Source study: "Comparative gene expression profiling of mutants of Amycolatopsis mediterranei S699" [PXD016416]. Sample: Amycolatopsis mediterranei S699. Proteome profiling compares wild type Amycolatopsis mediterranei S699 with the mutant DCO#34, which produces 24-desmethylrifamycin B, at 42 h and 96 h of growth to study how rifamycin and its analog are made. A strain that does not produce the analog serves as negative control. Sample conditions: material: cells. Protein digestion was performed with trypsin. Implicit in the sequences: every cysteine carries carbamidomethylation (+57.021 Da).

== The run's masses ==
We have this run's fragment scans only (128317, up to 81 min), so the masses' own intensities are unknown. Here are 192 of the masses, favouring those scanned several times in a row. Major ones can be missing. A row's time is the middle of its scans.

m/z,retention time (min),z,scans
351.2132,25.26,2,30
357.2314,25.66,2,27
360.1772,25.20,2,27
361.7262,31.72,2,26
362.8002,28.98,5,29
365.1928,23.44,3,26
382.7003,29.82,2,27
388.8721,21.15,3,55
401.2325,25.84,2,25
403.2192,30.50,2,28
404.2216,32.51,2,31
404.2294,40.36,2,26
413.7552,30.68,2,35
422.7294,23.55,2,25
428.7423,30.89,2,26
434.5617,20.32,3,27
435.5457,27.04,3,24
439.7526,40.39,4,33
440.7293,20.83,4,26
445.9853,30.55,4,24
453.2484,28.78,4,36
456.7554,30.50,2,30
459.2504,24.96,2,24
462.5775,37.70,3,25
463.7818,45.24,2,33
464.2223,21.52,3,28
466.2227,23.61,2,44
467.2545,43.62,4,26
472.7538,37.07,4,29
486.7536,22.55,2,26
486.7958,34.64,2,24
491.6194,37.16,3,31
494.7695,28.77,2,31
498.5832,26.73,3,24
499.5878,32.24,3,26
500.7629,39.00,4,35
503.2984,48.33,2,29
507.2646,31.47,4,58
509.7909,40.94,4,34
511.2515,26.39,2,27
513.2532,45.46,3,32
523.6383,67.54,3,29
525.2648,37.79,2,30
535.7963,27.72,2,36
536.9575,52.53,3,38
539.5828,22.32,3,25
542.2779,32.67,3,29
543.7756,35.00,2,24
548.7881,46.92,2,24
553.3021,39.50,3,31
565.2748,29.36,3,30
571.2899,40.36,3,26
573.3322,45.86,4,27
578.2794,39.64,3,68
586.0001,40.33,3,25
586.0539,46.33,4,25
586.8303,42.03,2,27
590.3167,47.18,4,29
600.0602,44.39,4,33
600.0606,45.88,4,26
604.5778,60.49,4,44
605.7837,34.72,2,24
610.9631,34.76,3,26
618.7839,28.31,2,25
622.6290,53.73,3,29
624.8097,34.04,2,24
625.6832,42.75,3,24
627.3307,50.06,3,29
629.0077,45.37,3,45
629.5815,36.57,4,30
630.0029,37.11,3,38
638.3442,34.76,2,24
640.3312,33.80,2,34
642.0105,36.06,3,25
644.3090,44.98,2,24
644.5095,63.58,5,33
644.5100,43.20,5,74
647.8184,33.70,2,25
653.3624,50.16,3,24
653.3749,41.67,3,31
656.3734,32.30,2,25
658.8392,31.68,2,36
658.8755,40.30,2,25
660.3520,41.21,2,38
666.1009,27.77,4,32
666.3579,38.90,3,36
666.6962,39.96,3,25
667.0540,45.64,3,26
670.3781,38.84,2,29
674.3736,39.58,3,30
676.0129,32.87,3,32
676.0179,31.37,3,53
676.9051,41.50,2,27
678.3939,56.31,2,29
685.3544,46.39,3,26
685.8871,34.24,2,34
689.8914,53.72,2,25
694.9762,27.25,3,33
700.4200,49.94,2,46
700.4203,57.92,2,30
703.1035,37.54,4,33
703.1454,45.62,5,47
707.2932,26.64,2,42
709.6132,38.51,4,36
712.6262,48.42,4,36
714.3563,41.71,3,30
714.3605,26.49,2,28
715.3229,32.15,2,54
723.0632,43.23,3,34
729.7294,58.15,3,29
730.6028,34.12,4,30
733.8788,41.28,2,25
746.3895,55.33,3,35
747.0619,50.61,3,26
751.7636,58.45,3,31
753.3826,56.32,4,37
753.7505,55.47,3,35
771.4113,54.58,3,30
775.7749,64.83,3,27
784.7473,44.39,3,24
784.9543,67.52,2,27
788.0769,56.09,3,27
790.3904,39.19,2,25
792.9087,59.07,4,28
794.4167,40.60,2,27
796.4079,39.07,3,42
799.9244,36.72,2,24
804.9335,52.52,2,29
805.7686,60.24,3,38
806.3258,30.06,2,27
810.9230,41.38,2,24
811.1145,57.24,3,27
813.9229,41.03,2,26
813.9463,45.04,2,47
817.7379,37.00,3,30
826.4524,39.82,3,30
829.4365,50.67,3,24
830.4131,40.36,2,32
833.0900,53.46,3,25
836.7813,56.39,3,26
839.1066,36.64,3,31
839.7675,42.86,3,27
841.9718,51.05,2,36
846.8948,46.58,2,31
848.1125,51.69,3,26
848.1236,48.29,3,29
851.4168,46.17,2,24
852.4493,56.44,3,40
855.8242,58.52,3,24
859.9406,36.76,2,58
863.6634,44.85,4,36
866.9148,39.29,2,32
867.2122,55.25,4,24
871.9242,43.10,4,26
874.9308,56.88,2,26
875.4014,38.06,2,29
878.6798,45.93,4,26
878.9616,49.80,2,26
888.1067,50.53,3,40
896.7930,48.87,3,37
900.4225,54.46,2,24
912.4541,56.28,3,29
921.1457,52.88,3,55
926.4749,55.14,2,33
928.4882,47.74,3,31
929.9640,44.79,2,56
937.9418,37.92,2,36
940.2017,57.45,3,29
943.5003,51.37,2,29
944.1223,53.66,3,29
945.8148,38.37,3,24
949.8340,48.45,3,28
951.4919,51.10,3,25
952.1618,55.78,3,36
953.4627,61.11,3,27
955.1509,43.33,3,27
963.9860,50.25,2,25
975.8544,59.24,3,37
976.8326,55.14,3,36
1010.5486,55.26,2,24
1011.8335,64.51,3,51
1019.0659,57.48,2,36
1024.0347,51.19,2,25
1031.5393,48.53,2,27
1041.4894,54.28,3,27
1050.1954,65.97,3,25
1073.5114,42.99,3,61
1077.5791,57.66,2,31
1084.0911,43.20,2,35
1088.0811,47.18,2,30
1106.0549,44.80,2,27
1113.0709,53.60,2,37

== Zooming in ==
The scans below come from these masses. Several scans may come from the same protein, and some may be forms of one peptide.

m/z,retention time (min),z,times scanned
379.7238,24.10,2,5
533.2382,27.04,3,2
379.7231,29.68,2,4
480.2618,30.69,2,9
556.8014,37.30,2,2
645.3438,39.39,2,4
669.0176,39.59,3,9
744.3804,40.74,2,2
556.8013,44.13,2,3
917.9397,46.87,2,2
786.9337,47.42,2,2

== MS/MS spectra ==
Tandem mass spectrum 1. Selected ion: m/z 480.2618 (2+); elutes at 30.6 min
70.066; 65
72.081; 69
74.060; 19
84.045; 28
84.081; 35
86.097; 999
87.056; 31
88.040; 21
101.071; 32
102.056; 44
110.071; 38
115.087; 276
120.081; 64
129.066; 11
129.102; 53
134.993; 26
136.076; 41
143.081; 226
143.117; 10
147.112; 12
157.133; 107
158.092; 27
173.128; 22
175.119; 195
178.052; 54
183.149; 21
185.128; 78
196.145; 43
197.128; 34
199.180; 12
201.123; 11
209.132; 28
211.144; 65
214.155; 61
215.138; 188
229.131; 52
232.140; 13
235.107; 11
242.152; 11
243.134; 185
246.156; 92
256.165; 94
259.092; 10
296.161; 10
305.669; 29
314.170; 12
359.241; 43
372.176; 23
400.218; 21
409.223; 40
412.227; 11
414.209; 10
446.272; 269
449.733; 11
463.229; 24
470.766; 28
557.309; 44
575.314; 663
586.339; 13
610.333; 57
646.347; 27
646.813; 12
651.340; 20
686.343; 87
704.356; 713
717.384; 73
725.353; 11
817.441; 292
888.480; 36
Best match: AALEESIAR 99%
From: Histidinol dehydrogenase (hisD, A0A9R0U7M6)
Fragment ions:
mz,ion
84.045,E-H2O immonium
86.097,L/I immonium
102.056,E immonium
115.087,a2
143.081,b2
157.133,AL-CO internal
158.092,y1-NH3
173.128,SI-CO internal
175.119,y1
185.128,AL internal
201.123,SI internal
215.138,LE-CO internal
229.131,y2-NH3
243.134,LE internal
246.156,y2
256.165,b3
259.092,EE internal
296.161,ALE-H2O internal
314.170,ALE internal
359.241,y3
372.176,LEE internal
400.218,y7-H2O++
409.223,y7++
446.272,y4
557.309,y5-H2O
575.314,y5
686.343,y6-H2O
704.356,y6
817.441,y7
888.480,y8

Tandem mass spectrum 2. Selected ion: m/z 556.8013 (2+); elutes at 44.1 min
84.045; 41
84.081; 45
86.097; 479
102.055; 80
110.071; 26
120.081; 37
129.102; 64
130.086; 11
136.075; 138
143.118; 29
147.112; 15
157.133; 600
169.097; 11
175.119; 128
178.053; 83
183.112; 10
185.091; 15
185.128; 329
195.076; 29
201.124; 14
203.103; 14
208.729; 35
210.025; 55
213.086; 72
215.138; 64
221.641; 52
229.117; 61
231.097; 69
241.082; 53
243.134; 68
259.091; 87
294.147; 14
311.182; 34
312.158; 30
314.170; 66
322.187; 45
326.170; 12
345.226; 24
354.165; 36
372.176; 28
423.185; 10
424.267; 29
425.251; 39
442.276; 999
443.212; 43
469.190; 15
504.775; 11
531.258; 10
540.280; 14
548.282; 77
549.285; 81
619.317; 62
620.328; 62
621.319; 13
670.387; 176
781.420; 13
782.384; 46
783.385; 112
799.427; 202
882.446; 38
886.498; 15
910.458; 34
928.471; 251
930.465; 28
Best match: ALEELDPAVR 99%
From: Histidinol dehydrogenase (hisD, A0A9R0U7M6)
Fragment ions:
mz,ion
84.045,E-H2O immonium
86.097,L/I immonium
102.055,E immonium
157.133,a2
169.097,PA internal
175.119,y1
185.091,DP-CO internal
185.128,b2
201.124,LD-CO internal
213.086,DP internal
215.138,LE-CO internal
229.117,LD internal
231.097,EE-CO internal
241.082,EE-H2O internal
243.134,LE internal
259.091,EE internal
314.170,b3
326.170,LDP internal
345.226,y3
354.165,LEE-H2O internal
372.176,LEE internal
424.267,y4-H2O
425.251,y4-NH3
442.276,y4
443.212,b4
540.280,y5-NH3
548.282,precursor-NH3++
670.387,y6
781.420,y7-H2O
799.427,y7
910.458,y8-H2O
928.471,y8

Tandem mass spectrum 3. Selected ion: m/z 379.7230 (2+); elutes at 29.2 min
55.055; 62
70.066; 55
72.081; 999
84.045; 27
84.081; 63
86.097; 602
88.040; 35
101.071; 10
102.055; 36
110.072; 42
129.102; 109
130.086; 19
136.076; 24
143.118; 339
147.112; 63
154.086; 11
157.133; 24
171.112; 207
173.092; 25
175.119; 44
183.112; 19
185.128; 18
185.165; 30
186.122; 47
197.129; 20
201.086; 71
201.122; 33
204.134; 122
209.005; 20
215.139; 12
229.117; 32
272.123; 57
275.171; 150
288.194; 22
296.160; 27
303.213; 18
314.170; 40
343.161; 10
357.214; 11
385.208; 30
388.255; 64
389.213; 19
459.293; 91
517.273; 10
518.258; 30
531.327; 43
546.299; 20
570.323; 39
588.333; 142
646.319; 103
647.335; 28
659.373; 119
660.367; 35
Best match: VAEALAGK 99%
From: Histidinol dehydrogenase (hisD, A0A9R0U7M6)
Fragment ions:
mz,ion
72.081,V immonium
84.045,E-H2O immonium
84.081,K-NH3 immonium
86.097,L/I immonium
102.055,E immonium
129.102,y1-H2O
130.086,y1-NH3
143.118,a2
147.112,y1
157.133,AL-CO internal
171.112,b2
173.092,AE-CO internal
185.128,AL internal
186.122,y2-H2O
201.086,AE internal
204.134,y2
272.123,AEA internal
275.171,y3
296.160,EAL-H2O internal
314.170,EAL internal
385.208,AEAL internal
388.255,y4
459.293,y5
570.323,y6-H2O
588.333,y6
659.373,y7

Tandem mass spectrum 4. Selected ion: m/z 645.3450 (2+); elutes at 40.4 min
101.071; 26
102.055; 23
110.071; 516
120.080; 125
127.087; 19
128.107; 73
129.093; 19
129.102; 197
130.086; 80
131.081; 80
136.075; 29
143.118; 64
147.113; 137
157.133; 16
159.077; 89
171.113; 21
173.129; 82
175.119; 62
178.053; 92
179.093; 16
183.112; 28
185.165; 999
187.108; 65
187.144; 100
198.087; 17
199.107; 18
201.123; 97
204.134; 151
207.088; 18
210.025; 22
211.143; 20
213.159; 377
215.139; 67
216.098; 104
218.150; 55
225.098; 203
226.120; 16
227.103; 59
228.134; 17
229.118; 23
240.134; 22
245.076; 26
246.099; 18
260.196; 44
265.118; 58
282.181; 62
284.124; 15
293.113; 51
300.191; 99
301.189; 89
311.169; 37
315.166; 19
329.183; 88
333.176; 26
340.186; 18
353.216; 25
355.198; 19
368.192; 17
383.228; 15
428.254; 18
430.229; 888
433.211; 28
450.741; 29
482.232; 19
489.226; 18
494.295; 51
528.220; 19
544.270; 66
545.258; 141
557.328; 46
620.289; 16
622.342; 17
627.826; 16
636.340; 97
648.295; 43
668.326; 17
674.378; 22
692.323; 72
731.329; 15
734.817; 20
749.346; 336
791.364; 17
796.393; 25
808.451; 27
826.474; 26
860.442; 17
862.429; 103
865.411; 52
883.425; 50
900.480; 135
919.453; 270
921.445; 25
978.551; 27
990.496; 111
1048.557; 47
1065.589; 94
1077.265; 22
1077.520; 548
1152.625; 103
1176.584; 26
Best match: HSSGLSVQSFLK 99%
From: Histidinol dehydrogenase (hisD, A0A9R0U7M6)
Fragment ions:
mz,ion
101.071,Q immonium
110.071,H immonium
120.080,F immonium
129.102,y1-H2O
130.086,y1-NH3
147.113,y1
207.088,b2-H2O
225.098,b2
260.196,y2
282.181,LSV-H2O internal
300.191,LSV internal
315.166,SVQ internal
433.211,b9-H2O++
482.232,b5
494.295,y4
636.340,precursor-H2O++
668.326,b7
796.393,b8
808.451,y7
865.411,b9-H2O
883.425,b9
978.551,y9
1048.557,y10-NH3
1065.589,y10
1152.625,y11

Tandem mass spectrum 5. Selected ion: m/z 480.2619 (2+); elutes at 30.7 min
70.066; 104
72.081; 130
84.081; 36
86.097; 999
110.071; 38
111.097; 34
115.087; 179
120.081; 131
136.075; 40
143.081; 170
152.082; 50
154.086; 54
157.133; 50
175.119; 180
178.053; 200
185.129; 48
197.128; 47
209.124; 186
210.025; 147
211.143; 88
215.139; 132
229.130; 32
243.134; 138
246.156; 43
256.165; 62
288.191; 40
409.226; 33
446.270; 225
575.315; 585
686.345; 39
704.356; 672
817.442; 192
Same precursor as scan 1 and at about the same time. Recurring here: that scan's b3, y1, y2, y4, y5, y6, y7 and y7++.
Best match: AALEESIAR 99%
From: Histidinol dehydrogenase (hisD, A0A9R0U7M6)
Fragment ions:
mz,ion
86.097,L/I immonium
115.087,a2
143.081,b2
157.133,AL-CO internal
175.119,y1
185.129,AL internal
215.139,LE-CO internal
229.130,y2-NH3
243.134,LE internal
246.156,y2
256.165,b3
409.226,y7++
446.270,y4
575.315,y5
686.345,y6-H2O
704.356,y6
817.442,y7

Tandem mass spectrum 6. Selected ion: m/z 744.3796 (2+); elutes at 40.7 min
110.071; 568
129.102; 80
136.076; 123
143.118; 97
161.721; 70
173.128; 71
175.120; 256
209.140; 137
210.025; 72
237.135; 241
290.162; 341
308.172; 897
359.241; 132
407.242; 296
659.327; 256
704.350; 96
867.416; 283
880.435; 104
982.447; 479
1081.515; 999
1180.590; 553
Best match: GIHVVDYTEDALR 99%
From: Histidinol dehydrogenase (hisD, A0A9R0U7M6)
Fragment ions:
mz,ion
110.071,H immonium
136.076,Y immonium
143.118,a2
175.120,y1
209.140,HV-CO internal
237.135,HV internal
290.162,b3-H2O
308.172,b3
359.241,y3
407.242,b4
659.327,y11++
704.350,y6
867.416,y7
982.447,y8
1081.515,y9
1180.590,y10

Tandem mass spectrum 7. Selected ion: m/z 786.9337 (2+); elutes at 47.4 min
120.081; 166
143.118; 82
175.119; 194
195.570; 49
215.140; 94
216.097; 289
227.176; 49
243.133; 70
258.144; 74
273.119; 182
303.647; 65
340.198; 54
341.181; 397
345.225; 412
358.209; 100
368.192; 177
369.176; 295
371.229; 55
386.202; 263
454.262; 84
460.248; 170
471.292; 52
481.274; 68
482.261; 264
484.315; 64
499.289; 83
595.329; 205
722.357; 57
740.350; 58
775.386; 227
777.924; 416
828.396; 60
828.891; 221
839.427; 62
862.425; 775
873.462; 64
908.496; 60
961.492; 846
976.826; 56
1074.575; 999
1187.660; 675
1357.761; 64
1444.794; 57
Best match: QSGIILVSTVDDGLR 99%
From: Histidinol dehydrogenase (hisD, A0A9R0U7M6)
Fragment ions:
mz,ion
175.119,y1
216.097,b2
227.176,II internal
258.144,SGI internal
273.119,b3
345.225,y3
358.209,a4
368.192,b4-H2O
369.176,b4-NH3
371.229,SGII internal
386.202,b4
460.248,y4
471.292,a5
481.274,b5-H2O
482.261,b5-NH3
499.289,b5
775.386,y7
777.924,precursor-H2O++
862.425,y8
961.492,y9
1074.575,y10
1187.660,y11
1357.761,y13
1444.794,y14

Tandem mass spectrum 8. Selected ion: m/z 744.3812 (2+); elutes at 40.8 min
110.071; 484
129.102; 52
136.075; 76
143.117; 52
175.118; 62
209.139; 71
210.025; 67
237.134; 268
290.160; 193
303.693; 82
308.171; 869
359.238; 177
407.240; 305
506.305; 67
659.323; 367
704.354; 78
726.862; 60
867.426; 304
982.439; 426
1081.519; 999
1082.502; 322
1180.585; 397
The same precursor as scan 6 and at about the same time. Shared peaks include that scan's y1, y3, y6, y7, y8, y9, y10 and y11++.
Best match: GIHVVDYTEDALR 99%
From: Histidinol dehydrogenase (hisD, A0A9R0U7M6)
Fragment ions:
mz,ion
110.071,H immonium
136.075,Y immonium
143.117,a2
175.118,y1
209.139,HV-CO internal
237.134,HV internal
290.160,b3-H2O
308.171,b3
359.238,y3
407.240,b4
506.305,b5
659.323,y11++
704.354,y6
867.426,y7
982.439,y8
1081.519,y9
1180.585,y10

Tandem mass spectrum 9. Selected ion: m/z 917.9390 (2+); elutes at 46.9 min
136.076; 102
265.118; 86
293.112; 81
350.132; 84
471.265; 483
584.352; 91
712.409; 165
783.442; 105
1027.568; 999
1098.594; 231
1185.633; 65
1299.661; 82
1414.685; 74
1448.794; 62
Best match: YEGADGGSAPFAGALPAQR 99%
From: Uncharacterized protein (RAM_01780, A0A9R0U5T8)
Fragment ions:
mz,ion
136.076,Y immonium
265.118,a2
293.112,b2
350.132,b3
471.265,y4
584.352,y5
712.409,y7
783.442,y8
1027.568,y10
1098.594,y11
1185.633,y12
1299.661,y14
1414.685,y15

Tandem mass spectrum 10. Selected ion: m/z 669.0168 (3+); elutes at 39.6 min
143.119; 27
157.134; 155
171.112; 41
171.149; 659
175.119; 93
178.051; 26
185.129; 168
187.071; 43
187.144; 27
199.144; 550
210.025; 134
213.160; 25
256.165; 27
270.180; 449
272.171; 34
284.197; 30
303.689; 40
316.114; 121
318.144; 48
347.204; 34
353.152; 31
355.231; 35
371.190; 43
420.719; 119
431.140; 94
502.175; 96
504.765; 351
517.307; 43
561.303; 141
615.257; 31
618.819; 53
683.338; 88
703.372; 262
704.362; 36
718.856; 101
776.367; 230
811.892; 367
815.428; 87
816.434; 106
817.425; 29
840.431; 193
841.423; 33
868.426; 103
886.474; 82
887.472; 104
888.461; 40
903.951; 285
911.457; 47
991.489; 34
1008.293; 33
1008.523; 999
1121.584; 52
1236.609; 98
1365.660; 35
Best match: VVALADAEDLPAHGEAVTAR 99%
From: Histidinol dehydrogenase (hisD, A0A9R0U7M6)
Fragment ions:
mz,ion
143.119,VA-CO internal
157.134,AL-CO internal
171.112,VA internal
171.149,a2
175.119,y1
185.129,AL internal
187.071,AD internal
199.144,b2
256.165,ALA internal
270.180,b3
284.197,VAL internal
316.114,DAE internal
347.204,y3
355.231,VALA internal
371.190,ALAD internal
420.719,y8++
431.140,DAED internal
504.765,y10++
517.307,y5
561.303,y11++
618.819,y12++
683.338,y13++
703.372,y7
718.856,y14++
776.367,y15++
811.892,y16++
840.431,y8
868.426,y17++
903.951,y18++
911.457,y9
991.489,y10-NH3
1008.523,y10
1365.660,y13

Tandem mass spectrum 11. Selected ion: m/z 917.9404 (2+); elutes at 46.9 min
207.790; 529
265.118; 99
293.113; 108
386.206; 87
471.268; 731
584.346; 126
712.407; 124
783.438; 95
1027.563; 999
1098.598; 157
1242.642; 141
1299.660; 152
The same precursor as scan 9 and at about the same time. Recurring here: that scan's b2, y4, y5, y7, y8, y10, y11 and y14.
Best match: YEGADGGSAPFAGALPAQR 99%
From: Uncharacterized protein (RAM_01780, A0A9R0U5T8)
Fragment ions:
mz,ion
265.118,a2
293.113,b2
471.268,y4
584.346,y5
712.407,y7
783.438,y8
1027.563,y10
1098.598,y11
1242.642,y13
1299.660,y14

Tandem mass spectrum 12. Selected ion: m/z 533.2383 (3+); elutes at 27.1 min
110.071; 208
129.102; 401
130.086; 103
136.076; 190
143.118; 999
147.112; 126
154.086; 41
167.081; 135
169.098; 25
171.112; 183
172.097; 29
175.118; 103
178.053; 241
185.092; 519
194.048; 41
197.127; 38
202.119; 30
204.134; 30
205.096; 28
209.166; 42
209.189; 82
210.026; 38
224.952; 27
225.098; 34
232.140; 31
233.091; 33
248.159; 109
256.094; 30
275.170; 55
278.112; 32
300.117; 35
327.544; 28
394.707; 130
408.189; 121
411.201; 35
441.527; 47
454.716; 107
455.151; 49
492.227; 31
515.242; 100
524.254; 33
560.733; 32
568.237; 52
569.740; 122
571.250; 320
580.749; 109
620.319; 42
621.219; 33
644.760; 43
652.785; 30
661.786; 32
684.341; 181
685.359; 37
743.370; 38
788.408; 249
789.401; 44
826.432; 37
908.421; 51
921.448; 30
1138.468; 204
Best match: unidentified

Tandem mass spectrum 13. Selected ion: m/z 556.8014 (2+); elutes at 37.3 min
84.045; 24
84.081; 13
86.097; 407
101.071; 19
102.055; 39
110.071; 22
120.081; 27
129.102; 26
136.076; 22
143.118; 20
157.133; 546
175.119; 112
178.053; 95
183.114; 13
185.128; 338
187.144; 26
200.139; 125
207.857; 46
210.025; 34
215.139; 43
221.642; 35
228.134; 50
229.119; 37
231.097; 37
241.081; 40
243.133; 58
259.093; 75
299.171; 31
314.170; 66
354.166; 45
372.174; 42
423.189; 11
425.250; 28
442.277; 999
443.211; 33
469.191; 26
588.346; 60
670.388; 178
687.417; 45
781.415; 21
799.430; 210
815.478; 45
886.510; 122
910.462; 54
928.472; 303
The same precursor as scan 2, but 7 min earlier. Shared peaks include that scan's b2, b3, b4, y1, y4, y6, y7 and y8.
Best match: ALEELDPAVR 99%
From: Histidinol dehydrogenase (hisD, A0A9R0U7M6)
Fragment ions:
mz,ion
84.045,E-H2O immonium
86.097,L/I immonium
102.055,E immonium
157.133,a2
175.119,y1
185.128,b2
215.139,LE-CO internal
229.119,LD internal
231.097,EE-CO internal
241.081,EE-H2O internal
243.133,LE internal
259.093,EE internal
314.170,b3
354.166,LEE-H2O internal
372.174,LEE internal
425.250,y4-NH3
442.277,y4
443.211,b4
670.388,y6
781.415,y7-H2O
799.430,y7
910.462,y8-H2O
928.472,y8

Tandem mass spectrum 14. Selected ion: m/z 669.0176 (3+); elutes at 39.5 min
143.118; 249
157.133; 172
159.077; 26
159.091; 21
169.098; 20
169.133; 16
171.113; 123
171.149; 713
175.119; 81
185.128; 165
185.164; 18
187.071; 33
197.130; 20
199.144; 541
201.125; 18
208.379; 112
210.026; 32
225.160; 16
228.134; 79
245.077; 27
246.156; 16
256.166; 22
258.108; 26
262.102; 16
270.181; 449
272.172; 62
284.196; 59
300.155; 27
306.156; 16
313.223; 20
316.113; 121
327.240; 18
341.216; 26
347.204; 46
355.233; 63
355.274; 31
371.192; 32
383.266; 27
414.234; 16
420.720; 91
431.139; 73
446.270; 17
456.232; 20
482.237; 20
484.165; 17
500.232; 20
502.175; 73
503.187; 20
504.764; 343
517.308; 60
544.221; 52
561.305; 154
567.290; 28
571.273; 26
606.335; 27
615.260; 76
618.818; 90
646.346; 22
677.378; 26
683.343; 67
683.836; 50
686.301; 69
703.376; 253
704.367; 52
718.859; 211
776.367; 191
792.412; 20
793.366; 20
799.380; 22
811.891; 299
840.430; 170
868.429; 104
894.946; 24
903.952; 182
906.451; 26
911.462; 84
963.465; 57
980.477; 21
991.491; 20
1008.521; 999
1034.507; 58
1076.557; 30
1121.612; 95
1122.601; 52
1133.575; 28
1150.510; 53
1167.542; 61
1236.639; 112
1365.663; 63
The same precursor as scan 10 and at about the same time. The peaks in common include scan 10's y12++, y13, y13++, y14++, y15++, y16++, y17++ and y18++.
Best match: VVALADAEDLPAHGEAVTAR 99%
From: Histidinol dehydrogenase (hisD, A0A9R0U7M6)
Fragment ions:
mz,ion
143.118,VA-CO internal
157.133,AL-CO internal
159.077,AD-CO internal
169.098,PA internal
171.113,VA internal
171.149,a2
175.119,y1
185.128,AL internal
187.071,AD internal
199.144,b2
201.125,VT internal
245.077,ED internal
246.156,y2
256.166,ALA internal
258.108,ADA internal
270.181,b3
284.196,VAL internal
300.155,LAD internal
306.156,PAH internal
316.113,DAE internal
347.204,y3
355.233,VALA internal
371.192,ALAD internal
383.266,b4
420.720,y8++
431.139,DAED internal
446.270,y4
456.232,y9++
504.764,y10++
517.308,y5
561.305,y11++
618.818,y12++
646.346,y6
683.343,y13++
703.376,y7
718.859,y14++
776.367,y15++
811.891,y16++
840.430,y8
868.429,y17++
894.946,y18-H2O++
903.952,y18++
911.462,y9
991.491,y10-NH3
1008.521,y10
1076.557,b11-H2O
1121.612,y11
1236.639,y12
1365.663,y13

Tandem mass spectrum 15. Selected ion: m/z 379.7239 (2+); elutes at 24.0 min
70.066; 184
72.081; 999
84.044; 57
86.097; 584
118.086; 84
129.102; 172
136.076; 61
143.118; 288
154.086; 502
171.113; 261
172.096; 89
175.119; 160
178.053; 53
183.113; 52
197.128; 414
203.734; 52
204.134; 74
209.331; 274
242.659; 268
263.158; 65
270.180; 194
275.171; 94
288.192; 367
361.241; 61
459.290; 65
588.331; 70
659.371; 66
The same precursor as scan 3, but 5 min earlier. Recurring here: scan 3's b2, y2, y3, y5, y6 and y7.
Best match: VAEALAGK 99%
From: Histidinol dehydrogenase (hisD, A0A9R0U7M6)
Fragment ions:
mz,ion
72.081,V immonium
84.044,E-H2O immonium
86.097,L/I immonium
129.102,y1-H2O
143.118,a2
171.113,b2
204.134,y2
275.171,y3
459.290,y5
588.331,y6
659.371,y7

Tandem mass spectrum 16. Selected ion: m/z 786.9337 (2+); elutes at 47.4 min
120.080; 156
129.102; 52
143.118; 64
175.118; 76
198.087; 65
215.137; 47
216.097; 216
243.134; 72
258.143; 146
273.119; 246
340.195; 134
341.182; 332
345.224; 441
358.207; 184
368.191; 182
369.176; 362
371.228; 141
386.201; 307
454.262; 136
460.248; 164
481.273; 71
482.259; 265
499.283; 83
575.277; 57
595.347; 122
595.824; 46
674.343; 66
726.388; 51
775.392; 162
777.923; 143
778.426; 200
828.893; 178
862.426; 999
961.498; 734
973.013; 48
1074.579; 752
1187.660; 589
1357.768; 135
The same precursor as scan 7 and at about the same time. The peaks in common include that scan's y3, y4, y7, y8, y9, y10, y11 and y13.
Best match: QSGIILVSTVDDGLR 99%
From: Histidinol dehydrogenase (hisD, A0A9R0U7M6)
Fragment ions:
mz,ion
175.118,y1
198.087,b2-H2O
216.097,b2
258.143,SGI internal
273.119,b3
345.224,y3
358.207,a4
368.191,b4-H2O
369.176,b4-NH3
371.228,SGII internal
386.201,b4
460.248,y4
481.273,b5-H2O
482.259,b5-NH3
499.283,b5
575.277,y5
595.347,b6-NH3
674.343,y6
775.392,y7
777.923,precursor-H2O++
778.426,precursor-NH3++
862.426,y8
961.498,y9
1074.579,y10
1187.660,y11
1357.768,y13

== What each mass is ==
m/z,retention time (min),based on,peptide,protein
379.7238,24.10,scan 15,VAEALAGK,hisD
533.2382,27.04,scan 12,unlabelled,-
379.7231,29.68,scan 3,VAEALAGK,hisD
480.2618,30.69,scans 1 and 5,AALEESIAR,hisD
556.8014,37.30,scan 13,ALEELDPAVR,hisD
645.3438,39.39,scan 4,HSSGLSVQSFLK,hisD
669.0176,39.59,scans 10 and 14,VVALADAEDLPAHGEAVTAR,hisD
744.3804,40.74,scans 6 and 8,GIHVVDYTEDALR,hisD
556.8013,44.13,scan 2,ALEELDPAVR,hisD
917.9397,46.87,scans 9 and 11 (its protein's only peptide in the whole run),YEGADGGSAPFAGALPAQR,Uncharacterized protein (A0A9R0U5T8) (rests on one peptide)
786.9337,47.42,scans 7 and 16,QSGIILVSTVDDGLR,hisD

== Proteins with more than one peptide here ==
- Scans 1, 2, 3, 4, 5, 6, 7, 8, 10, 13, 14, 15 and 16: 7 peptides of Histidinol dehydrogenase (hisD, A0A9R0U7M6). These scans cover residues 75-93, 305-327, 386-410 and 416-435 of its 441 residues.